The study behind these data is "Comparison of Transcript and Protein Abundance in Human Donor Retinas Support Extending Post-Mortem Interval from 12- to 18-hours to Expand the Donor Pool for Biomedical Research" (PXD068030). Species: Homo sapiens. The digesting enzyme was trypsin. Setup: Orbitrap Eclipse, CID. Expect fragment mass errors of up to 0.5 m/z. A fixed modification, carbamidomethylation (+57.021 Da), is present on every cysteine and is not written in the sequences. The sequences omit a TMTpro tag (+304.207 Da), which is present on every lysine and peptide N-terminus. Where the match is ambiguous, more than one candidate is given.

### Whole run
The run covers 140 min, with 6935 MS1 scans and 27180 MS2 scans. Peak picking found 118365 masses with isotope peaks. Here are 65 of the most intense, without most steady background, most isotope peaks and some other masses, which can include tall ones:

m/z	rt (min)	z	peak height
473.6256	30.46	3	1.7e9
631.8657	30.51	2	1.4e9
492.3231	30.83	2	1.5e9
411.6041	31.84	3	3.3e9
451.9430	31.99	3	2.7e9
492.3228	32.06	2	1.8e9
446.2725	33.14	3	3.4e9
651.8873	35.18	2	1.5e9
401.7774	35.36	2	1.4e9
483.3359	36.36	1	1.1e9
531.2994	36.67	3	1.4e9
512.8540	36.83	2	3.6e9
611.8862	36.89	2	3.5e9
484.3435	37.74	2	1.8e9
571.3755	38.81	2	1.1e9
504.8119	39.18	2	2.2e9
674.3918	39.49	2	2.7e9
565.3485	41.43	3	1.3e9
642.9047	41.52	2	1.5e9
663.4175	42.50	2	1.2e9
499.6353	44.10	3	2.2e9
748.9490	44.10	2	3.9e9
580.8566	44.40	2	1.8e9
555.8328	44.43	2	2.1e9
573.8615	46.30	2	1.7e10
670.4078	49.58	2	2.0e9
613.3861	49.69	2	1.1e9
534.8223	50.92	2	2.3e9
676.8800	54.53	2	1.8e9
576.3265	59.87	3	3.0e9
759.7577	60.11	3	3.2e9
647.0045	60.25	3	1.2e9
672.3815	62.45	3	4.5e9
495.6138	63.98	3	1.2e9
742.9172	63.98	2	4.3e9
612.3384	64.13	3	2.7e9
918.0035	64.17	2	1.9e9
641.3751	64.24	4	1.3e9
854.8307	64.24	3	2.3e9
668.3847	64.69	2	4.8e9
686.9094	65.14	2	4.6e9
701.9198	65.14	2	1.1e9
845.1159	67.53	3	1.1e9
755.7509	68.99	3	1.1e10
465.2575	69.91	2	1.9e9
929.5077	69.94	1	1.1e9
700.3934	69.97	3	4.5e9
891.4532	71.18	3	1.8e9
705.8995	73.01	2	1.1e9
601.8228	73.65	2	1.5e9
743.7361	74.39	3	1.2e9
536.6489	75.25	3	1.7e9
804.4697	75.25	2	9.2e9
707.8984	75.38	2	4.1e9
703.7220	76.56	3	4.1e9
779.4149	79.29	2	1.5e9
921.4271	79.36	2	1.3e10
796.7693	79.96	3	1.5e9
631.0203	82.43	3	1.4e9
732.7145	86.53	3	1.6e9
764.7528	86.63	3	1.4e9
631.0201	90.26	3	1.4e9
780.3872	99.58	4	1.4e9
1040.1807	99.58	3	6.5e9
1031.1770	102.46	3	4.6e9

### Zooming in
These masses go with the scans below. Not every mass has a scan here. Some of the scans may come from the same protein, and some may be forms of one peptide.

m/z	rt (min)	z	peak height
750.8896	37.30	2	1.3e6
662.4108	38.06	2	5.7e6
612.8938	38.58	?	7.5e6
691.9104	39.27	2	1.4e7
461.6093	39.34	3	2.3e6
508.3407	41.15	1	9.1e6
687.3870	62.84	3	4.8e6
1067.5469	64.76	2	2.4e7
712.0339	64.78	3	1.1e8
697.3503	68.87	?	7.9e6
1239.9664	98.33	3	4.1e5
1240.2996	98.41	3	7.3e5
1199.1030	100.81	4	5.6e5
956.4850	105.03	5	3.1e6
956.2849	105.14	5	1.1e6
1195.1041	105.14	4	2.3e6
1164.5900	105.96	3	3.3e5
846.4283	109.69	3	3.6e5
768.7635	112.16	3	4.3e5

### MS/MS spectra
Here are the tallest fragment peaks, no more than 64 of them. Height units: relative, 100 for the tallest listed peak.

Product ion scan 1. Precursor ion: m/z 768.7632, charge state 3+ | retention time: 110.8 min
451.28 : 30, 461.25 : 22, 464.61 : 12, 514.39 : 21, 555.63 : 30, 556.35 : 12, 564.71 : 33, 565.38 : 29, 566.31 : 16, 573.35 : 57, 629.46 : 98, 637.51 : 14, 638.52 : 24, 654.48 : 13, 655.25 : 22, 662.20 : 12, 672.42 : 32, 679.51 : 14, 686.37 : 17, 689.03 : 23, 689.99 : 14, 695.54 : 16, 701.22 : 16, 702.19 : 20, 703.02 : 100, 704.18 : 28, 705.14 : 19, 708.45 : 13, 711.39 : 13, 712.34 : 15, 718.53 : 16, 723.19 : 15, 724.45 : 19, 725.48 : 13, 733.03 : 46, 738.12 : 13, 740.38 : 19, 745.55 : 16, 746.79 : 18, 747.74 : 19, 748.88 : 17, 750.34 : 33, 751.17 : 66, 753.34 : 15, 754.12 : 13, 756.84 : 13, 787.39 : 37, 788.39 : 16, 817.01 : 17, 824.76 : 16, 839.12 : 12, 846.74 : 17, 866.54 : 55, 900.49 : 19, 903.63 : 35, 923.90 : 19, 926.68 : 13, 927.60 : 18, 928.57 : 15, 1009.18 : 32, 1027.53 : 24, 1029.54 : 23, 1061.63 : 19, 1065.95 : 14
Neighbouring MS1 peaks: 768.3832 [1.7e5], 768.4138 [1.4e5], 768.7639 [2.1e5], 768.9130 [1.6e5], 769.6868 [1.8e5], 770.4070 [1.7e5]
Sequence: GVPQIEVTFEIDVN(deam)GILR
Estimated probability: 95%
Protein: Endoplasmic reticulum chaperone BiP (HSPA5, P11021)
Ions assigned:
451.28 : 30 <?>, 461.25 : 22 <b2>, 464.61 : 12 <?>, 514.39 : 21 <?>, 555.63 : 30 <?>, 556.35 : 12 <?>, 564.71 : 33 <?>, 565.38 : 29 <?>, 566.31 : 16 <?>, 573.35 : 57 <y5>, 629.46 : 98 <b9-H2O(2+)>, 637.51 : 14 <?>, 638.52 : 24 <b9(2+)>, 654.48 : 13 <?>, 655.25 : 22 <?>, 662.20 : 12 <?>, 672.42 : 32 <y6>, 679.51 : 14 <?>, 686.37 : 17 <b4>, 689.03 : 23 <y12(2+)>, 689.99 : 14 <?>, 695.54 : 16 <?>, 701.22 : 16 <?>, 702.19 : 20 <?>, 703.02 : 100 <b10(2+)>, 704.18 : 28 <?>, 705.14 : 19 <?>, 708.45 : 13 <?>, 711.39 : 13 <?>, 712.34 : 15 <?>, 718.53 : 16 <?>, 723.19 : 15 <?>, 724.45 : 19 <?>, 725.48 : 13 <?>, 733.03 : 46 <?>, 738.12 : 13 <?>, 740.38 : 19 <?>, 745.55 : 16 <?>, 746.79 : 18 <?>, 747.74 : 19 <?>, 748.88 : 17 <?>, 750.34 : 33 <b11-H2O(2+)>, 751.17 : 66 <?>, 753.34 : 15 <y13(2+)>, 754.12 : 13 <?>, 756.84 : 13 <?>, 787.39 : 37 <y7>, 788.39 : 16 <y7 M+1>, 817.01 : 17 <b12(2+)>, 824.76 : 16 <?>, 839.12 : 12 <?>, 846.74 : 17 <?>, 866.54 : 55 <b13(2+)>, 900.49 : 19 <y8>, 903.63 : 35 <?>, 923.90 : 19 <b14(2+)>, 926.68 : 13 <?>, 927.60 : 18 <?>, 928.57 : 15 <?>, 1009.18 : 32 <b16(2+)>, 1027.53 : 24 <b7>, 1029.54 : 23 <y9>, 1061.63 : 19 <?>, 1065.95 : 14 <?>

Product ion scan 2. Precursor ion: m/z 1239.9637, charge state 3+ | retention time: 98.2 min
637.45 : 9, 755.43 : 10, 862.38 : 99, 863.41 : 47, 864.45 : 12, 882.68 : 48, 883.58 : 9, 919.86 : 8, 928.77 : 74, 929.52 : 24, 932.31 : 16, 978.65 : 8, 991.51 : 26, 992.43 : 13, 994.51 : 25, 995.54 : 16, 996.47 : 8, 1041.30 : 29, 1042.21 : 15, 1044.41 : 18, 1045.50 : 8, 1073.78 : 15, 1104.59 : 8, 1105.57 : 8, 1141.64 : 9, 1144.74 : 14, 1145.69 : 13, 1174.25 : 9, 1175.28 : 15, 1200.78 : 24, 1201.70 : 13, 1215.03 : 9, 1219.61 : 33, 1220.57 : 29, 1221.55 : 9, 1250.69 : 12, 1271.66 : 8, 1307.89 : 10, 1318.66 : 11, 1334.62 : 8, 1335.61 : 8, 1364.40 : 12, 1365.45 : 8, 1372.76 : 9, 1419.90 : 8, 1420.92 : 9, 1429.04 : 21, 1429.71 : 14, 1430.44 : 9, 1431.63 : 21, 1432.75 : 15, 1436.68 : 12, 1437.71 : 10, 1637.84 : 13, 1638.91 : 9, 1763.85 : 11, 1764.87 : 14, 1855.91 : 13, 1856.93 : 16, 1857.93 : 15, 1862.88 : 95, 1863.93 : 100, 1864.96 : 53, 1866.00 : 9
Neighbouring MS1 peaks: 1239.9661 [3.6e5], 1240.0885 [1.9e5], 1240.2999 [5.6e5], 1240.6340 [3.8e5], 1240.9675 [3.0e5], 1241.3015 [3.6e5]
Sequence: INVYYNEATGGNYVPR(cit)AVLVDLEPGTMDSVR
Estimated probability: 40%
Protein: Tubulin beta-4A chain (TUBB4A, P04350), if the peptide is right
Ions assigned:
637.45 : 9 <?>, 755.43 : 10 <?>, 862.38 : 99 <y8>, 863.41 : 47 <y8 M+1>, 864.45 : 12 <?>, 882.68 : 48 <b13(2+)>, 883.58 : 9 <?>, 919.86 : 8 <?>, 928.77 : 74 <y17(2+)>, 929.52 : 24 <a5>, 932.31 : 16 <?>, 978.65 : 8 <?>, 991.51 : 26 <y9>, 992.43 : 13 <y9 M+1>, 994.51 : 25 <?>, 995.54 : 16 <?>, 996.47 : 8 <?>, 1041.30 : 29 <?>, 1042.21 : 15 <?>, 1044.41 : 18 <?>, 1045.50 : 8 <?>, 1073.78 : 15 <?>, 1104.59 : 8 <y10>, 1105.57 : 8 <?>, 1141.64 : 9 <?>, 1144.74 : 14 <?>, 1145.69 : 13 <?>, 1174.25 : 9 <?>, 1175.28 : 15 <?>, 1200.78 : 24 <b19(2+) or b7>, 1201.70 : 13 <?>, 1215.03 : 9 <?>, 1219.61 : 33 <y11>, 1220.57 : 29 <y11 M+1>, 1221.55 : 9 <?>, 1250.69 : 12 <?>, 1271.66 : 8 <b8>, 1307.89 : 10 <b21(2+)>, 1318.66 : 11 <y12>, 1334.62 : 8 <?>, 1335.61 : 8 <?>, 1364.40 : 12 <b22(2+)>, 1365.45 : 8 <?>, 1372.76 : 9 <b9>, 1419.90 : 8 <b23-H2O(2+)>, 1420.92 : 9 <?>, 1429.04 : 21 <b23(2+)>, 1429.71 : 14 <b10>, 1430.44 : 9 <?>, 1431.63 : 21 <y13>, 1432.75 : 15 <y13 M+1>, 1436.68 : 12 <?>, 1437.71 : 10 <?>, 1637.84 : 13 <?>, 1638.91 : 9 <?>, 1763.85 : 11 <b13>, 1764.87 : 14 <b13 M+1>, 1855.91 : 13 <y17>, 1856.93 : 16 <y17 M+1>, 1857.93 : 15 <?>, 1862.88 : 95 <b14>, 1863.93 : 100 <b14 M+1>, 1864.96 : 53 <?>, 1866.00 : 9 <?>

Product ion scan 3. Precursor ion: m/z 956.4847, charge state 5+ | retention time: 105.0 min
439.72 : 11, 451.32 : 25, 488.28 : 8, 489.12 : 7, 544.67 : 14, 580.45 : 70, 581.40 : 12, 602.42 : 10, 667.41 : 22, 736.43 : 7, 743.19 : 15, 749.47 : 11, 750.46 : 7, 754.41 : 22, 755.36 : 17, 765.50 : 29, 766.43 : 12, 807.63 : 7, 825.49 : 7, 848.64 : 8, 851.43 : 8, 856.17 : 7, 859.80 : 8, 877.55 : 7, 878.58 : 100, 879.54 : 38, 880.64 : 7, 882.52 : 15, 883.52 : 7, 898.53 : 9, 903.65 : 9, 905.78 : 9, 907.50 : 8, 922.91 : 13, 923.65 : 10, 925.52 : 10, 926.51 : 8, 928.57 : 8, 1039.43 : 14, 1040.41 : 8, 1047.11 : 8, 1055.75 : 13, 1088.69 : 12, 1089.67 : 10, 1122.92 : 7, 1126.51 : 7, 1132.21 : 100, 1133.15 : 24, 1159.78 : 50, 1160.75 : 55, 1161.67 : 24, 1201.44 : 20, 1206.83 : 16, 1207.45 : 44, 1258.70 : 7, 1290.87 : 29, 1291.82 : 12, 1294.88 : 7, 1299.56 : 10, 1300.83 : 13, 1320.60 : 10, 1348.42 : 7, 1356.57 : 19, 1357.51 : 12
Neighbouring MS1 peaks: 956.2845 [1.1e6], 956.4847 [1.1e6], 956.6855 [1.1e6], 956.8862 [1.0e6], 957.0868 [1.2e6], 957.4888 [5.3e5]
Sequence: ALLYLPIAPEVEDPEENPYGPPPDAVQTSLMDEGASSEK as its M+1 isotope
Estimated probability: 85%
Protein: Retinoblastoma-binding protein 5 (RBBP5, Q15291)
Ions assigned:
439.72 : 11 <?>, 451.32 : 25 <y1>, 488.28 : 8 <?>, 489.12 : 7 <?>, 544.67 : 14 <?>, 580.45 : 70 <y2>, 581.40 : 12 <y2 M+1>, 602.42 : 10 <b3>, 667.41 : 22 <y3>, 736.43 : 7 <y4-H2O>, 743.19 : 15 <?>, 749.47 : 11 <?>, 750.46 : 7 <?>, 754.41 : 22 <y4>, 755.36 : 17 <?>, 765.50 : 29 <b4>, 766.43 : 12 <b4 M+1>, 807.63 : 7 <?>, 825.49 : 7 <y5>, 848.64 : 8 <?>, 851.43 : 8 <?>, 856.17 : 7 <?>, 859.80 : 8 <?>, 877.55 : 7 <?>, 878.58 : 100 <b5>, 879.54 : 38 <b5 M+1>, 880.64 : 7 <?>, 882.52 : 15 <y6>, 883.52 : 7 <y6 M+1>, 898.53 : 9 <?>, 903.65 : 9 <?>, 905.78 : 9 <?>, 907.50 : 8 <?>, 922.91 : 13 <?>, 923.65 : 10 <?>, 925.52 : 10 <?>, 926.51 : 8 <?>, 928.57 : 8 <?>, 1039.43 : 14 <?>, 1040.41 : 8 <?>, 1047.11 : 8 <?>, 1055.75 : 13 <?>, 1088.69 : 12 <b7>, 1089.67 : 10 <b7 M+1>, 1122.92 : 7 <?>, 1126.51 : 7 <y8>, 1132.21 : 100 <y19(2+)>, 1133.15 : 24 <?>, 1159.78 : 50 <b8>, 1160.75 : 55 <y20(2+)>, 1161.67 : 24 <?>, 1201.44 : 20 <?>, 1206.83 : 16 <?>, 1207.45 : 44 <?>, 1258.70 : 7 <?>, 1290.87 : 29 <y22(2+)>, 1291.82 : 12 <?>, 1294.88 : 7 <?>, 1299.56 : 10 <?>, 1300.83 : 13 <?>, 1320.60 : 10 <?>, 1348.42 : 7 <?>, 1356.57 : 19 <?>, 1357.51 : 12 <?>

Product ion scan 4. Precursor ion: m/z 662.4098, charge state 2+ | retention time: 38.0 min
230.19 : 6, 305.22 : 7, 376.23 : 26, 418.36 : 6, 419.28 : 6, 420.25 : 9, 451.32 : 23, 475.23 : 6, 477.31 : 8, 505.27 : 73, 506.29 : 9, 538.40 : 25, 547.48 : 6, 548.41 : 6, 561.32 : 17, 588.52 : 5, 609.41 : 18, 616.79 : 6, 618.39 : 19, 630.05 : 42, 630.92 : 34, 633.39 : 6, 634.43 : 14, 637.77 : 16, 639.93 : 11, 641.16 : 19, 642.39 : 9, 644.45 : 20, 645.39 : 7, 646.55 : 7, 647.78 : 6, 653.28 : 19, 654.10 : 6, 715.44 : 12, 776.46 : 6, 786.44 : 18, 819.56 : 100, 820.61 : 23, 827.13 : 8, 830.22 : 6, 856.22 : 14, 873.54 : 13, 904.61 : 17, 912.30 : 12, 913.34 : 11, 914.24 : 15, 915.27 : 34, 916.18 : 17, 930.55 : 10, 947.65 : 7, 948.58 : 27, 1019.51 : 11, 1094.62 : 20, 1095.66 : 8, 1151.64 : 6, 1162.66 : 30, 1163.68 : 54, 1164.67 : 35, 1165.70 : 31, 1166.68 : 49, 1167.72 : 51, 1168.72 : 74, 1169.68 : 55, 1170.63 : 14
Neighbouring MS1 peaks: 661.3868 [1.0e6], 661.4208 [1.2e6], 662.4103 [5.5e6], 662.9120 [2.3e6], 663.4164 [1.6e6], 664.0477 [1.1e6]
Sequence: AEPLASK
Estimated probability: 95%
Protein: Isoform 2 of Receptor expression-enhancing protein 2 (REEP2, Q9BRK0-2) (or a close relative)
Ions assigned:
230.19 : 6 <?>, 305.22 : 7 <?>, 376.23 : 26 <b1>, 418.36 : 6 <?>, 419.28 : 6 <?>, 420.25 : 9 <?>, 451.32 : 23 <y1>, 475.23 : 6 <?>, 477.31 : 8 <a2>, 505.27 : 73 <b2>, 506.29 : 9 <b2 M+1>, 538.40 : 25 <y2>, 547.48 : 6 <?>, 548.41 : 6 <?>, 561.32 : 17 <?>, 588.52 : 5 <?>, 609.41 : 18 <y3>, 616.79 : 6 <?>, 618.39 : 19 <?>, 630.05 : 42 <?>, 630.92 : 34 <?>, 633.39 : 6 <?>, 634.43 : 14 <?>, 637.77 : 16 <?>, 639.93 : 11 <?>, 641.16 : 19 <?>, 642.39 : 9 <?>, 644.45 : 20 <?>, 645.39 : 7 <?>, 646.55 : 7 <?>, 647.78 : 6 <?>, 653.28 : 19 <parent-H2O(2+)>, 654.10 : 6 <?>, 715.44 : 12 <b4>, 776.46 : 6 <?>, 786.44 : 18 <b5>, 819.56 : 100 <y5>, 820.61 : 23 <y5 M+1>, 827.13 : 8 <?>, 830.22 : 6 <?>, 856.22 : 14 <?>, 873.54 : 13 <b6>, 904.61 : 17 <?>, 912.30 : 12 <?>, 913.34 : 11 <?>, 914.24 : 15 <?>, 915.27 : 34 <?>, 916.18 : 17 <?>, 930.55 : 10 <y6-H2O>, 947.65 : 7 <?>, 948.58 : 27 <y6>, 1019.51 : 11 <?>, 1094.62 : 20 <?>, 1095.66 : 8 <?>, 1151.64 : 6 <?>, 1162.66 : 30 <?>, 1163.68 : 54 <?>, 1164.67 : 35 <?>, 1165.70 : 31 <?>, 1166.68 : 49 <?>, 1167.72 : 51 <?>, 1168.72 : 74 <?>, 1169.68 : 55 <?>, 1170.63 : 14 <?>

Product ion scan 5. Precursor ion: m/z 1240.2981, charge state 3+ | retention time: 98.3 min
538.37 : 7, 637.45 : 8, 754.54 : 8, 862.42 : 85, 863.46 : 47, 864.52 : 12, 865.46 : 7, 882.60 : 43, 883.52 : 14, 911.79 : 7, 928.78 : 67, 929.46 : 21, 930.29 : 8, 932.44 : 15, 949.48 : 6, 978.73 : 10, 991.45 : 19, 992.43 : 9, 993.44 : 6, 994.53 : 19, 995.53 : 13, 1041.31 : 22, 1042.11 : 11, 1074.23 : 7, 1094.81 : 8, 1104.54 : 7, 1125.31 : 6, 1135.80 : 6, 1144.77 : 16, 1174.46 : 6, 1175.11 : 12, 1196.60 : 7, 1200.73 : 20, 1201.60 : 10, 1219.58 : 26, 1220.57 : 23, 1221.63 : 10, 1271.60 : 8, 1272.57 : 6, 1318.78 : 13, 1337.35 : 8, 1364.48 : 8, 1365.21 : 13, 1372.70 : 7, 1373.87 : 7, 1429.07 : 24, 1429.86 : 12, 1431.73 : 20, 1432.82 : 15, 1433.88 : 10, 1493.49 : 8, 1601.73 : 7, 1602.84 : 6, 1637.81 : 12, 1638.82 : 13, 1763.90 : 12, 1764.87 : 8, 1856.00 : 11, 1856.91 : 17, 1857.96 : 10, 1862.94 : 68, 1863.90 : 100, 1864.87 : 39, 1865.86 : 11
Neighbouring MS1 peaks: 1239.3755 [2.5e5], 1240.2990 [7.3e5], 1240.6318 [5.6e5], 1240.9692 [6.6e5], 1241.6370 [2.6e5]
Sequence: IN(deam)VYYNEATGGNYVPRAVLVDLEPGTMDSVR as its M+1 isotope
Estimated probability: 40%
Alternative assignments: INVYYN(deam)EATGGNYVPRAVLVDLEPGTMDSVR as its M+1 isotope 35%; INVYYNEATGGN(deam)YVPRAVLVDLEPGTMDSVR as its M+1 isotope 10%
Protein: Tubulin beta-4A chain (TUBB4A, P04350)
Ions assigned (best match):
538.37 : 7 <?>, 637.45 : 8 <?>, 754.54 : 8 <?>, 862.42 : 85 <y8>, 863.46 : 47 <y8 M+1>, 864.52 : 12 <?>, 865.46 : 7 <?>, 882.60 : 43 <?>, 883.52 : 14 <?>, 911.79 : 7 <?>, 928.78 : 67 <?>, 929.46 : 21 <?>, 930.29 : 8 <?>, 932.44 : 15 <b14(2+)>, 949.48 : 6 <?>, 978.73 : 10 <?>, 991.45 : 19 <y9>, 992.43 : 9 <y9 M+1>, 993.44 : 6 <?>, 994.53 : 19 <?>, 995.53 : 13 <?>, 1041.31 : 22 <?>, 1042.11 : 11 <?>, 1074.23 : 7 <?>, 1094.81 : 8 <b17(2+)>, 1104.54 : 7 <y10>, 1125.31 : 6 <?>, 1135.80 : 6 <?>, 1144.77 : 16 <y21(2+)>, 1174.46 : 6 <?>, 1175.11 : 12 <?>, 1196.60 : 7 <?>, 1200.73 : 20 <b19(2+)>, 1201.60 : 10 <?>, 1219.58 : 26 <y11>, 1220.57 : 23 <y11 M+1>, 1221.63 : 10 <?>, 1271.60 : 8 <?>, 1272.57 : 6 <?>, 1318.78 : 13 <y12>, 1337.35 : 8 <?>, 1364.48 : 8 <b22(2+)>, 1365.21 : 13 <?>, 1372.70 : 7 <?>, 1373.87 : 7 <?>, 1429.07 : 24 <b23(2+)>, 1429.86 : 12 <?>, 1431.73 : 20 <y13>, 1432.82 : 15 <y13 M+1>, 1433.88 : 10 <?>, 1493.49 : 8 <?>, 1601.73 : 7 <?>, 1602.84 : 6 <?>, 1637.81 : 12 <?>, 1638.82 : 13 <?>, 1763.90 : 12 <?>, 1764.87 : 8 <?>, 1856.00 : 11 <?>, 1856.91 : 17 <?>, 1857.96 : 10 <?>, 1862.94 : 68 <?>, 1863.90 : 100 <b14>, 1864.87 : 39 <b14 M+1>, 1865.86 : 11 <?>

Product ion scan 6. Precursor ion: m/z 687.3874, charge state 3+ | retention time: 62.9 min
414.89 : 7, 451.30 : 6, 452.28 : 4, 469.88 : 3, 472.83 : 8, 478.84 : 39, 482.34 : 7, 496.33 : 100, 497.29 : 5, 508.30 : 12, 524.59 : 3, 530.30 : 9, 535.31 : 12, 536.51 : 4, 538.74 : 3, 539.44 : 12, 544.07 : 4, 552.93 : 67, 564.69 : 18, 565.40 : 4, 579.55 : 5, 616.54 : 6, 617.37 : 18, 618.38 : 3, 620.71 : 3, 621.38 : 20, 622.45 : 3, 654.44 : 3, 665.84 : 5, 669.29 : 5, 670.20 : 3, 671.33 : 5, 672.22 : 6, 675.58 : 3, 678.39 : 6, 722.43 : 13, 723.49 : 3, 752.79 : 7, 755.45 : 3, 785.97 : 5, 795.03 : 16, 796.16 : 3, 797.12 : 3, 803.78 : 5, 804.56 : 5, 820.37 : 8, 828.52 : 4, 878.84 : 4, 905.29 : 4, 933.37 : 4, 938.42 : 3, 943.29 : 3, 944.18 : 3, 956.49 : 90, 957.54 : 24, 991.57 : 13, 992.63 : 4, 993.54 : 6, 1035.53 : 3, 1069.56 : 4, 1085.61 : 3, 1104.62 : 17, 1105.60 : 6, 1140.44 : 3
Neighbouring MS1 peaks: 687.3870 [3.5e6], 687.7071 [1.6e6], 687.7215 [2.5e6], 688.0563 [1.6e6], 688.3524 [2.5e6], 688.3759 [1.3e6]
Sequence: IAQPNYIPTQQDVLR
Estimated probability: 75%
Protein: Guanine nucleotide-binding protein G(i) subunit alpha-1 (GNAI1, P63096), if the peptide is right
Ions assigned:
414.89 : 7 <?>, 451.30 : 6 <?>, 452.28 : 4 <?>, 469.88 : 3 <?>, 472.83 : 8 <?>, 478.84 : 39 <y8(2+)>, 482.34 : 7 <?>, 496.33 : 100 <b6(2+)>, 497.29 : 5 <?>, 508.30 : 12 <?>, 524.59 : 3 <?>, 530.30 : 9 <?>, 535.31 : 12 <y9(2+)>, 536.51 : 4 <?>, 538.74 : 3 <?>, 539.44 : 12 <?>, 544.07 : 4 <?>, 552.93 : 67 <b7(2+)>, 564.69 : 18 <?>, 565.40 : 4 <?>, 579.55 : 5 <?>, 616.54 : 6 <?>, 617.37 : 18 <b3>, 618.38 : 3 <b3 M+1>, 620.71 : 3 <?>, 621.38 : 20 <?>, 622.45 : 3 <?>, 654.44 : 3 <?>, 665.84 : 5 <?>, 669.29 : 5 <?>, 670.20 : 3 <?>, 671.33 : 5 <?>, 672.22 : 6 <?>, 675.58 : 3 <?>, 678.39 : 6 <?>, 722.43 : 13 <y12(2+)>, 723.49 : 3 <?>, 752.79 : 7 <?>, 755.45 : 3 <?>, 785.97 : 5 <?>, 795.03 : 16 <?>, 796.16 : 3 <?>, 797.12 : 3 <?>, 803.78 : 5 <?>, 804.56 : 5 <?>, 820.37 : 8 <?>, 828.52 : 4 <b5>, 878.84 : 4 <?>, 905.29 : 4 <?>, 933.37 : 4 <?>, 938.42 : 3 <?>, 943.29 : 3 <?>, 944.18 : 3 <?>, 956.49 : 90 <y8>, 957.54 : 24 <y8 M+1>, 991.57 : 13 <b6>, 992.63 : 4 <b6 M+1>, 993.54 : 6 <?>, 1035.53 : 3 <?>, 1069.56 : 4 <y9>, 1085.61 : 3 <?>, 1104.62 : 17 <b7>, 1105.60 : 6 <b7 M+1>, 1140.44 : 3 <?>

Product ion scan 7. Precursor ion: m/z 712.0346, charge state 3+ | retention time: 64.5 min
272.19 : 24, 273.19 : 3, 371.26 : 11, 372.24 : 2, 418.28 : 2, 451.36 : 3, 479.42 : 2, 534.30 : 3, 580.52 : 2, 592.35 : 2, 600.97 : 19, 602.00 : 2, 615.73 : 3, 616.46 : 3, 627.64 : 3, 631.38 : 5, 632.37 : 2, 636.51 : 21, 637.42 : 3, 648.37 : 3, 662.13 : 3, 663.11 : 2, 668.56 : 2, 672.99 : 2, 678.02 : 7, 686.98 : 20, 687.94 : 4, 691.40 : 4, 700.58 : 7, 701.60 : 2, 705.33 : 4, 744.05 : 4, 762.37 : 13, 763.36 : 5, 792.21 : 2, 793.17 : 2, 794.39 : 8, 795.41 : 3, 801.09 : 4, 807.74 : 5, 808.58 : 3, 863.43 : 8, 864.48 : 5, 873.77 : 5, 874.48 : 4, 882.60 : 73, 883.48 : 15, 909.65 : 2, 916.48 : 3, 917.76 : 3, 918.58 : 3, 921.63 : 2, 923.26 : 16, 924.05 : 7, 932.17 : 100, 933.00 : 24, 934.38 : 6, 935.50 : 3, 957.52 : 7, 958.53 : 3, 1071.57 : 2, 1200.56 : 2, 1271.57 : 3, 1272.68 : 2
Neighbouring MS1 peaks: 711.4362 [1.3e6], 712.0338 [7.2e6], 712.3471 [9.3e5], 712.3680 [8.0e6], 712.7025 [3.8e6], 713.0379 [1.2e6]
Sequence: INVYYNEATGGNYVPR
Estimated probability: 99%
Protein: Tubulin beta-4A chain (TUBB4A, P04350)
Ions assigned:
272.19 : 24 <y2>, 273.19 : 3 <?>, 371.26 : 11 <y3>, 372.24 : 2 <y3 M+1>, 418.28 : 2 <b1>, 451.36 : 3 <?>, 479.42 : 2 <?>, 534.30 : 3 <y4>, 580.52 : 2 <?>, 592.35 : 2 <?>, 600.97 : 19 <b7(2+)>, 602.00 : 2 <?>, 615.73 : 3 <?>, 616.46 : 3 <?>, 627.64 : 3 <?>, 631.38 : 5 <b3>, 632.37 : 2 <b3 M+1>, 636.51 : 21 <b8(2+)>, 637.42 : 3 <?>, 648.37 : 3 <y5>, 662.13 : 3 <?>, 663.11 : 2 <?>, 668.56 : 2 <?>, 672.99 : 2 <?>, 678.02 : 7 <?>, 686.98 : 20 <b9(2+)>, 687.94 : 4 <?>, 691.40 : 4 <?>, 700.58 : 7 <?>, 701.60 : 2 <?>, 705.33 : 4 <y6>, 744.05 : 4 <?>, 762.37 : 13 <y7>, 763.36 : 5 <y7 M+1>, 792.21 : 2 <?>, 793.17 : 2 <?>, 794.39 : 8 <b4>, 795.41 : 3 <b4 M+1>, 801.09 : 4 <?>, 807.74 : 5 <?>, 808.58 : 3 <?>, 863.43 : 8 <y8>, 864.48 : 5 <y8 M+1>, 873.77 : 5 <?>, 874.48 : 4 <?>, 882.60 : 73 <b13(2+)>, 883.48 : 15 <?>, 909.65 : 2 <?>, 916.48 : 3 <y9-H2O>, 917.76 : 3 <?>, 918.58 : 3 <?>, 921.63 : 2 <?>, 923.26 : 16 <b14-H2O(2+)>, 924.05 : 7 <?>, 932.17 : 100 <b14(2+)>, 933.00 : 24 <?>, 934.38 : 6 <y9>, 935.50 : 3 <y9 M+1>, 957.52 : 7 <b5>, 958.53 : 3 <b5 M+1>, 1071.57 : 2 <b6>, 1200.56 : 2 <b7>, 1271.57 : 3 <b8>, 1272.68 : 2 <b8 M+1>

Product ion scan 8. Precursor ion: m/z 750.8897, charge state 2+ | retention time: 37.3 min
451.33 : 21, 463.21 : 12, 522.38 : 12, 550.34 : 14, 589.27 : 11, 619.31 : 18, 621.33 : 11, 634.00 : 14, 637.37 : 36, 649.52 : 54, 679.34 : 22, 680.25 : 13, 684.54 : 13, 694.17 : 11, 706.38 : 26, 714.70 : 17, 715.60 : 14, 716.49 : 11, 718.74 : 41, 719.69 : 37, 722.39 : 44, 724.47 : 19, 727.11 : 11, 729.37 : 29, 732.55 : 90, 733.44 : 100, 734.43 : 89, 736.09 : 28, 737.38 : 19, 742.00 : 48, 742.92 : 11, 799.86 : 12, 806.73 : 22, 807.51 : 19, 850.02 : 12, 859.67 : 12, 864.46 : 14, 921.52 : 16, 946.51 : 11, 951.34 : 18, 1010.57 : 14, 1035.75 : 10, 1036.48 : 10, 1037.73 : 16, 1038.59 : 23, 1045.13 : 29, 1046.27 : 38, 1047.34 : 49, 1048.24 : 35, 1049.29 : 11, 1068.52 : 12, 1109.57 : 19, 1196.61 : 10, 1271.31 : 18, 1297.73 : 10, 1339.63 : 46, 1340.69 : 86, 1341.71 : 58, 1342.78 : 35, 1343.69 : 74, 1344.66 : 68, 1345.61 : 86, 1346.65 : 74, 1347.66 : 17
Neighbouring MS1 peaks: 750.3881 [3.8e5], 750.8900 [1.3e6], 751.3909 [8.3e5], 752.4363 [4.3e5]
Sequence: not identified

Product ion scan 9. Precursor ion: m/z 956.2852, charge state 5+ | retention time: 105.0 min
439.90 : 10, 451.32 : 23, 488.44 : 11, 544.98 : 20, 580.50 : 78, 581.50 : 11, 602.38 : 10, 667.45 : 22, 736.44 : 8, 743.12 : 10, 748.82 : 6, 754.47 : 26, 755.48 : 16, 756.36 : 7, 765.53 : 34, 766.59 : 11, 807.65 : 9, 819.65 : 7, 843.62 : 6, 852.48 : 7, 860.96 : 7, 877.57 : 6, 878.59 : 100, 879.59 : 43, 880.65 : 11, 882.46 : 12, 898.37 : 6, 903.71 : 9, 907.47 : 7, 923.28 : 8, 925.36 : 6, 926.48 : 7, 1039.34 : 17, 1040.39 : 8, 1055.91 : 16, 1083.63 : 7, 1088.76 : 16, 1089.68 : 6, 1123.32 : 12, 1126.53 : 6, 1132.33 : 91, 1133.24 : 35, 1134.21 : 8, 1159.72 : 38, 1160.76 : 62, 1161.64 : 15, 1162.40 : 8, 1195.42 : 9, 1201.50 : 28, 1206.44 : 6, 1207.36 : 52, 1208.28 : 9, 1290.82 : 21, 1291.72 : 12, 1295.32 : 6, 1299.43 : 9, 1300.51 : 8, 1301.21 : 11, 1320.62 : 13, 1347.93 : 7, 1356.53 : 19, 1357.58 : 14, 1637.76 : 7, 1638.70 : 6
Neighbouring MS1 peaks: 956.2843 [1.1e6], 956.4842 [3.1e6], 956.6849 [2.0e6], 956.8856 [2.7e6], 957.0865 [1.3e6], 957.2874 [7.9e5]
Sequence: ALLYLPIAPEVEDPEENPYGPPPDAVQTSLMDEGASSEK
Estimated probability: 90%
Protein: Retinoblastoma-binding protein 5 (RBBP5, Q15291)
Ions assigned:
439.90 : 10 <b5(2+)>, 451.32 : 23 <y1>, 488.44 : 11 <b6(2+)>, 544.98 : 20 <b7(2+)>, 580.50 : 78 <y2>, 581.50 : 11 <y2 M+1>, 602.38 : 10 <b3>, 667.45 : 22 <y3>, 736.44 : 8 <y4-H2O>, 743.12 : 10 <b11(2+)>, 748.82 : 6 <?>, 754.47 : 26 <y4>, 755.48 : 16 <y4 M+1>, 756.36 : 7 <?>, 765.53 : 34 <b4>, 766.59 : 11 <b4 M+1>, 807.65 : 9 <b12(2+)>, 819.65 : 7 <?>, 843.62 : 6 <?>, 852.48 : 7 <?>, 860.96 : 7 <?>, 877.57 : 6 <?>, 878.59 : 100 <b5>, 879.59 : 43 <b5 M+1>, 880.65 : 11 <?>, 882.46 : 12 <y6>, 898.37 : 6 <?>, 903.71 : 9 <?>, 907.47 : 7 <?>, 923.28 : 8 <?>, 925.36 : 6 <?>, 926.48 : 7 <?>, 1039.34 : 17 <?>, 1040.39 : 8 <?>, 1055.91 : 16 <?>, 1083.63 : 7 <y18(2+)>, 1088.76 : 16 <b7>, 1089.68 : 6 <b7 M+1>, 1123.32 : 12 <y19-H2O(2+)>, 1126.53 : 6 <y8>, 1132.33 : 91 <y19(2+)>, 1133.24 : 35 <?>, 1134.21 : 8 <?>, 1159.72 : 38 <b8>, 1160.76 : 62 <y20(2+)>, 1161.64 : 15 <?>, 1162.40 : 8 <?>, 1195.42 : 9 <?>, 1201.50 : 28 <?>, 1206.44 : 6 <?>, 1207.36 : 52 <?>, 1208.28 : 9 <?>, 1290.82 : 21 <y22(2+)>, 1291.72 : 12 <?>, 1295.32 : 6 <?>, 1299.43 : 9 <?>, 1300.51 : 8 <?>, 1301.21 : 11 <?>, 1320.62 : 13 <?>, 1347.93 : 7 <y23(2+)>, 1356.53 : 19 <?>, 1357.58 : 14 <?>, 1637.76 : 7 <?>, 1638.70 : 6 <?>

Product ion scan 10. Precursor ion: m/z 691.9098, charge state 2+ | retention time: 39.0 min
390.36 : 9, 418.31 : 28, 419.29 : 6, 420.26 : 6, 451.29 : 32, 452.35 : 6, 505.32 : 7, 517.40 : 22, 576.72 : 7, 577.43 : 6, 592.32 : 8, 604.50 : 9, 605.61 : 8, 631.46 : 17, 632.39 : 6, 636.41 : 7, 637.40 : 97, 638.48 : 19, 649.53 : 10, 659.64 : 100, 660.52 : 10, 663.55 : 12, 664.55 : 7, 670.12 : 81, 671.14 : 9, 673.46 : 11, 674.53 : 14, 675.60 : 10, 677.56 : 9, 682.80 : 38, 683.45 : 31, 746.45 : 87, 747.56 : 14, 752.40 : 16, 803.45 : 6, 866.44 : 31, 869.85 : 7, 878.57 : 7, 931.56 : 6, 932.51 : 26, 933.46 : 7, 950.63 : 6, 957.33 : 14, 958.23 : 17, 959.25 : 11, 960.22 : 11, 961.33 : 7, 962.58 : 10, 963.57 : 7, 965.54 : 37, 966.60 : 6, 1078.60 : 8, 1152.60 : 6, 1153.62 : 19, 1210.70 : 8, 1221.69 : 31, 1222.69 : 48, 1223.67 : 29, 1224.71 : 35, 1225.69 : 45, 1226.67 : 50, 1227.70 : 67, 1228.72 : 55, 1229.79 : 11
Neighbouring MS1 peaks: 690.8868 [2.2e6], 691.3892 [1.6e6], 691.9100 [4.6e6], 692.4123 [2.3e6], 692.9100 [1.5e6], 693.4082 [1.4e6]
Sequence: LVNN(deam)GEK
Estimated probability: 99%
Protein: Splicing factor 3B subunit 3 (SF3B3, Q15393)
Ions assigned:
390.36 : 9 <a1>, 418.31 : 28 <b1>, 419.29 : 6 <b1 M+1>, 420.26 : 6 <?>, 451.29 : 32 <y1>, 452.35 : 6 <y1 M+1>, 505.32 : 7 <?>, 517.40 : 22 <b2>, 576.72 : 7 <?>, 577.43 : 6 <?>, 592.32 : 8 <?>, 604.50 : 9 <?>, 605.61 : 8 <?>, 631.46 : 17 <b3>, 632.39 : 6 <b3 M+1>, 636.41 : 7 <?>, 637.40 : 97 <y3>, 638.48 : 19 <y3 M+1>, 649.53 : 10 <?>, 659.64 : 100 <?>, 660.52 : 10 <?>, 663.55 : 12 <?>, 664.55 : 7 <?>, 670.12 : 81 <?>, 671.14 : 9 <?>, 673.46 : 11 <?>, 674.53 : 14 <?>, 675.60 : 10 <?>, 677.56 : 9 <?>, 682.80 : 38 <parent-H2O(2+)>, 683.45 : 31 <?>, 746.45 : 87 <b4>, 747.56 : 14 <b4 M+1>, 752.40 : 16 <y4>, 803.45 : 6 <b5>, 866.44 : 31 <y5>, 869.85 : 7 <?>, 878.57 : 7 <?>, 931.56 : 6 <?>, 932.51 : 26 <b6>, 933.46 : 7 <b6 M+1>, 950.63 : 6 <?>, 957.33 : 14 <?>, 958.23 : 17 <?>, 959.25 : 11 <?>, 960.22 : 11 <?>, 961.33 : 7 <?>, 962.58 : 10 <?>, 963.57 : 7 <?>, 965.54 : 37 <y6>, 966.60 : 6 <y6 M+1>, 1078.60 : 8 <?>, 1152.60 : 6 <?>, 1153.62 : 19 <?>, 1210.70 : 8 <?>, 1221.69 : 31 <?>, 1222.69 : 48 <?>, 1223.67 : 29 <?>, 1224.71 : 35 <?>, 1225.69 : 45 <?>, 1226.67 : 50 <?>, 1227.70 : 67 <?>, 1228.72 : 55 <?>, 1229.79 : 11 <?>

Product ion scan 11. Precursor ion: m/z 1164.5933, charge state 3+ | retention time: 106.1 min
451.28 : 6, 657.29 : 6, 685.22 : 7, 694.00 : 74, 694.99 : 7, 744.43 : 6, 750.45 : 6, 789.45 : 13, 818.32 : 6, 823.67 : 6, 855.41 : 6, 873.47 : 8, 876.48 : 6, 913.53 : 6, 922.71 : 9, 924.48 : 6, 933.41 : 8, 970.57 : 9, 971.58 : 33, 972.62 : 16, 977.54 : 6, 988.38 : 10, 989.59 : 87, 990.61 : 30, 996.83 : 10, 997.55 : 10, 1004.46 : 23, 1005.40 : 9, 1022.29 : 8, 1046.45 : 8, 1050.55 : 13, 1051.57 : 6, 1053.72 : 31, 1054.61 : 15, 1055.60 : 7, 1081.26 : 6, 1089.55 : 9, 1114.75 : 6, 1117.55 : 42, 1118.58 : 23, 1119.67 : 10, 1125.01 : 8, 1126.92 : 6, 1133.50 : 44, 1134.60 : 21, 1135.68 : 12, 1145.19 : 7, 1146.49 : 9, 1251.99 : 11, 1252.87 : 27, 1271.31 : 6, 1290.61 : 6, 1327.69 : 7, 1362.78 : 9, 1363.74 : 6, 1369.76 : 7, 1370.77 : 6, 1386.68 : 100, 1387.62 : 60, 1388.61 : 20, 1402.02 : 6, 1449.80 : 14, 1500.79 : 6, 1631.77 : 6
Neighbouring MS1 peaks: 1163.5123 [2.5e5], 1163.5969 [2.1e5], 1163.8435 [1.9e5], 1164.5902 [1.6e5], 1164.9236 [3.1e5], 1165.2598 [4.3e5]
Sequence: EELISIPEFSPVSEMIPGVSLDQN(deam)GTGNAR
Estimated probability: 75%
Alternative assignments: EELISIPEFSPVSEMIPGVSLDQNGTGN(deam)AR 5%
The doubt is over which residue is modified.
Protein: MAP7 domain-containing protein 2 (MAP7D2, Q96T17), if the peptide is right
Ions assigned (best match):
451.28 : 6 <?>, 657.29 : 6 <?>, 685.22 : 7 <?>, 694.00 : 74 <y14(2+)>, 694.99 : 7 <?>, 744.43 : 6 <?>, 750.45 : 6 <y15(2+)>, 789.45 : 13 <b4>, 818.32 : 6 <y8>, 823.67 : 6 <?>, 855.41 : 6 <?>, 873.47 : 8 <?>, 876.48 : 6 <b5>, 913.53 : 6 <?>, 922.71 : 9 <?>, 924.48 : 6 <?>, 933.41 : 8 <y9>, 970.57 : 9 <?>, 971.58 : 33 <b6-H2O>, 972.62 : 16 <b6-H2O M+1>, 977.54 : 6 <?>, 988.38 : 10 <?>, 989.59 : 87 <b6>, 990.61 : 30 <b6 M+1>, 996.83 : 10 <b15(2+)>, 997.55 : 10 <?>, 1004.46 : 23 <?>, 1005.40 : 9 <?>, 1022.29 : 8 <y20(2+)>, 1046.45 : 8 <y10>, 1050.55 : 13 <?>, 1051.57 : 6 <?>, 1053.72 : 31 <b16(2+)>, 1054.61 : 15 <?>, 1055.60 : 7 <?>, 1081.26 : 6 <?>, 1089.55 : 9 <?>, 1114.75 : 6 <?>, 1117.55 : 42 <?>, 1118.58 : 23 <?>, 1119.67 : 10 <?>, 1125.01 : 8 <?>, 1126.92 : 6 <?>, 1133.50 : 44 <y11>, 1134.60 : 21 <y11 M+1>, 1135.68 : 12 <?>, 1145.19 : 7 <?>, 1146.49 : 9 <?>, 1251.99 : 11 <y24(2+)>, 1252.87 : 27 <?>, 1271.31 : 6 <b21-H2O(2+)>, 1290.61 : 6 <?>, 1327.69 : 7 <?>, 1362.78 : 9 <b9>, 1363.74 : 6 <b9 M+1>, 1369.76 : 7 <?>, 1370.77 : 6 <?>, 1386.68 : 100 <y14>, 1387.62 : 60 <y14 M+1>, 1388.61 : 20 <?>, 1402.02 : 6 <?>, 1449.80 : 14 <b10>, 1500.79 : 6 <?>, 1631.77 : 6 <?>

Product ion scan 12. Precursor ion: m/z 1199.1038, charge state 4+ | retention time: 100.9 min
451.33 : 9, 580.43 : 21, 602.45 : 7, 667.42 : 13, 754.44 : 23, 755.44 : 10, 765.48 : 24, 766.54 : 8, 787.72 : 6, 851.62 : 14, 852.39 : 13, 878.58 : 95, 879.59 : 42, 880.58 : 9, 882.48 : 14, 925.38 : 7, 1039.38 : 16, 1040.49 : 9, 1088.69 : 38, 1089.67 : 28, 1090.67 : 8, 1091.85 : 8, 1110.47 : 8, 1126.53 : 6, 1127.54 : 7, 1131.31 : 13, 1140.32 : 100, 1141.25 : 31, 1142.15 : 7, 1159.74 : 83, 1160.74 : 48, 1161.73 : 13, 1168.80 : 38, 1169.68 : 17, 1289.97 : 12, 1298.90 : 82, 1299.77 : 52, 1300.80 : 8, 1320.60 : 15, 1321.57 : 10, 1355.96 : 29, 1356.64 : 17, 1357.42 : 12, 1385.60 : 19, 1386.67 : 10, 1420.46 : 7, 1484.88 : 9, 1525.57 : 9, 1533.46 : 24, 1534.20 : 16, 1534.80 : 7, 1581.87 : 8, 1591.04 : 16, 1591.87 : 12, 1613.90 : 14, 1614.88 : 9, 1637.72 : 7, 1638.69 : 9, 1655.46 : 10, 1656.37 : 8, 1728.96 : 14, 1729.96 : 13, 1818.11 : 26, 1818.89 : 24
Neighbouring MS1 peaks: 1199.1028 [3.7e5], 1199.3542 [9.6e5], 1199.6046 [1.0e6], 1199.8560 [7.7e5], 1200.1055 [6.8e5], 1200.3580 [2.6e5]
Compared with scan 9, the neutral mass is about 16.00 Da heavier. The peaks in common include scan 9's b7, b8, y1, y2, y3, y4, y6 and y8. Shifted by that mass, divided by the ion's charge: that scan's y19(2+) to 1140.32, y20(2+) to 1168.80, y22(2+) to 1298.90, y23(2+) to 1355.96.
Sequence: ALLYLPIAPEVEDPEENPYGPPPDAVQTSLM(ox)DEGASSEK
Estimated probability: 99%
Protein: Retinoblastoma-binding protein 5 (RBBP5, Q15291)
Ions assigned:
451.33 : 9 <y1>, 580.43 : 21 <y2>, 602.45 : 7 <b3>, 667.42 : 13 <y3>, 754.44 : 23 <y4>, 755.44 : 10 <y4 M+1>, 765.48 : 24 <b4>, 766.54 : 8 <b4 M+1>, 787.72 : 6 <?>, 851.62 : 14 <?>, 852.39 : 13 <?>, 878.58 : 95 <b5>, 879.59 : 42 <b5 M+1>, 880.58 : 9 <?>, 882.48 : 14 <y6>, 925.38 : 7 <?>, 1039.38 : 16 <?>, 1040.49 : 9 <?>, 1088.69 : 38 <b7>, 1089.67 : 28 <b7 M+1>, 1090.67 : 8 <?>, 1091.85 : 8 <?>, 1110.47 : 8 <?>, 1126.53 : 6 <y8>, 1127.54 : 7 <?>, 1131.31 : 13 <?>, 1140.32 : 100 <y19(2+)>, 1141.25 : 31 <?>, 1142.15 : 7 <?>, 1159.74 : 83 <b8>, 1160.74 : 48 <b8 M+1>, 1161.73 : 13 <?>, 1168.80 : 38 <y20(2+)>, 1169.68 : 17 <?>, 1289.97 : 12 <?>, 1298.90 : 82 <y22(2+)>, 1299.77 : 52 <?>, 1300.80 : 8 <?>, 1320.60 : 15 <?>, 1321.57 : 10 <?>, 1355.96 : 29 <y23(2+)>, 1356.64 : 17 <?>, 1357.42 : 12 <?>, 1385.60 : 19 <?>, 1386.67 : 10 <y10>, 1420.46 : 7 <y24(2+)>, 1484.88 : 9 <b11 or y25(2+)>, 1525.57 : 9 <?>, 1533.46 : 24 <y26(2+)>, 1534.20 : 16 <?>, 1534.80 : 7 <?>, 1581.87 : 8 <y27-H2O(2+)>, 1591.04 : 16 <y27(2+)>, 1591.87 : 12 <?>, 1613.90 : 14 <b12>, 1614.88 : 9 <b12 M+1>, 1637.72 : 7 <?>, 1638.69 : 9 <?>, 1655.46 : 10 <y28(2+)>, 1656.37 : 8 <?>, 1728.96 : 14 <b13>, 1729.96 : 13 <b13 M+1>, 1818.11 : 26 <y31(2+)>, 1818.89 : 24 <?>

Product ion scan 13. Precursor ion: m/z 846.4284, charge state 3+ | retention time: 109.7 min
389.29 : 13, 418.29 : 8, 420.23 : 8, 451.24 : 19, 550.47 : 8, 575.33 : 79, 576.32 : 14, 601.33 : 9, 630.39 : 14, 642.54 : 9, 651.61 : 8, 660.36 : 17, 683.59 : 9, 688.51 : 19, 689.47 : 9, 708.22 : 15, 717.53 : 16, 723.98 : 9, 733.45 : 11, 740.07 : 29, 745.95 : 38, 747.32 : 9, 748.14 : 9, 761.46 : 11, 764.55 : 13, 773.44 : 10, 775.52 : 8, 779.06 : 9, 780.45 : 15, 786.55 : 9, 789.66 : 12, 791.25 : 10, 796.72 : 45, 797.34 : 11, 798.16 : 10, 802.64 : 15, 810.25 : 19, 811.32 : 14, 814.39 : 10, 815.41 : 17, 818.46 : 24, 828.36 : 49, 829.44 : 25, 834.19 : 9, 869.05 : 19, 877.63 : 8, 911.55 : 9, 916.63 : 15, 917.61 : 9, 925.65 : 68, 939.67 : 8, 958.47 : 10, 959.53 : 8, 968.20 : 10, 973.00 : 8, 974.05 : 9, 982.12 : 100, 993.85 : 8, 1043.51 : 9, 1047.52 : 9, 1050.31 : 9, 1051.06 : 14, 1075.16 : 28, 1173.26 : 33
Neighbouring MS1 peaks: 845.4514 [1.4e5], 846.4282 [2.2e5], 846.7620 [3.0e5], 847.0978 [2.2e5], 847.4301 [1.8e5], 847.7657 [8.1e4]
Sequence: DPLSQLCENEMDLIWTLR
Estimated probability: 99%
Protein: Phosphatidylinositol 4,5-bisphosphate 3-kinase catalytic subunit beta isoform (PIK3CB, P42338)
Ions assigned:
389.29 : 13 <y3>, 418.29 : 8 <?>, 420.23 : 8 <b1>, 451.24 : 19 <?>, 550.47 : 8 <?>, 575.33 : 79 <y4>, 576.32 : 14 <y4 M+1>, 601.33 : 9 <?>, 630.39 : 14 <b3>, 642.54 : 9 <?>, 651.61 : 8 <?>, 660.36 : 17 <?>, 683.59 : 9 <?>, 688.51 : 19 <y5>, 689.47 : 9 <y5 M+1>, 708.22 : 15 <?>, 717.53 : 16 <b4>, 723.98 : 9 <?>, 733.45 : 11 <?>, 740.07 : 29 <?>, 745.95 : 38 <b10(2+)>, 747.32 : 9 <?>, 748.14 : 9 <?>, 761.46 : 11 <?>, 764.55 : 13 <?>, 773.44 : 10 <?>, 775.52 : 8 <?>, 779.06 : 9 <?>, 780.45 : 15 <?>, 786.55 : 9 <?>, 789.66 : 12 <?>, 791.25 : 10 <?>, 796.72 : 45 <?>, 797.34 : 11 <?>, 798.16 : 10 <?>, 802.64 : 15 <b11-H2O(2+)>, 810.25 : 19 <?>, 811.32 : 14 <?>, 814.39 : 10 <?>, 815.41 : 17 <?>, 818.46 : 24 <?>, 828.36 : 49 <?>, 829.44 : 25 <?>, 834.19 : 9 <?>, 869.05 : 19 <b12(2+)>, 877.63 : 8 <?>, 911.55 : 9 <?>, 916.63 : 15 <y7>, 917.61 : 9 <y7 M+1>, 925.65 : 68 <b13(2+)>, 939.67 : 8 <?>, 958.47 : 10 <b6>, 959.53 : 8 <b6 M+1>, 968.20 : 10 <?>, 973.00 : 8 <?>, 974.05 : 9 <?>, 982.12 : 100 <b14(2+)>, 993.85 : 8 <?>, 1043.51 : 9 <?>, 1047.52 : 9 <y8>, 1050.31 : 9 <?>, 1051.06 : 14 <?>, 1075.16 : 28 <b15(2+)>, 1173.26 : 33 <b17-H2O(2+)>

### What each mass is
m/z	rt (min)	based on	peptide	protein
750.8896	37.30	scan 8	not assigned	-
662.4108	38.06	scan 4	AEPLASK	REEP2 (or a close relative)
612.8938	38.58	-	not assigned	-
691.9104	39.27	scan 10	LVNN(deam)GEK	SF3B3
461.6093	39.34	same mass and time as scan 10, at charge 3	LVNN(deam)GEK	SF3B3
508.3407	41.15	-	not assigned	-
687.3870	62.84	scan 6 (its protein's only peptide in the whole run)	IAQPNYIPTQQDVLR (uncertain)	GNAI1, if the peptide is right (rests on one peptide)
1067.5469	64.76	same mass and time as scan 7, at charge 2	INVYYNEATGGNYVPR	TUBB4A
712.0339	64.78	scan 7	INVYYNEATGGNYVPR	TUBB4A
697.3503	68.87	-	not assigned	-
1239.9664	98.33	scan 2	INVYYNEATGGNYVPR(cit)AVLVDLEPGTMDSVR (only a guess)	TUBB4A, if the peptide is right
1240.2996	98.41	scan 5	IN(deam)VYYNEATGGNYVPRAVLVDLEPGTMDSVR as its M+1 isotope (uncertain)	TUBB4A
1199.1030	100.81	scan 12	ALLYLPIAPEVEDPEENPYGPPPDAVQTSLM(ox)DEGASSEK	RBBP5
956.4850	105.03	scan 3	ALLYLPIAPEVEDPEENPYGPPPDAVQTSLMDEGASSEK as its M+1 isotope	RBBP5
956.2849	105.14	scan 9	ALLYLPIAPEVEDPEENPYGPPPDAVQTSLMDEGASSEK	RBBP5
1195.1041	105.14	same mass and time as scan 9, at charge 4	ALLYLPIAPEVEDPEENPYGPPPDAVQTSLMDEGASSEK	RBBP5
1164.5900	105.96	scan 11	EELISIPEFSPVSEMIPGVSLDQN(deam)GTGNAR (uncertain)	MAP7D2, if the peptide is right
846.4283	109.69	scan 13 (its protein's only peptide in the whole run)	DPLSQLCENEMDLIWTLR	PIK3CB (rests on one peptide)
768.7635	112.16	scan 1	GVPQIEVTFEIDVN(deam)GILR	HSPA5

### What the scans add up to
- Scans 5 and 7: 2 peptides of Tubulin beta-4A chain (TUBB4A, P04350). These scans cover residues 47-77 of its 444 residues. Scan 2 may belong here too.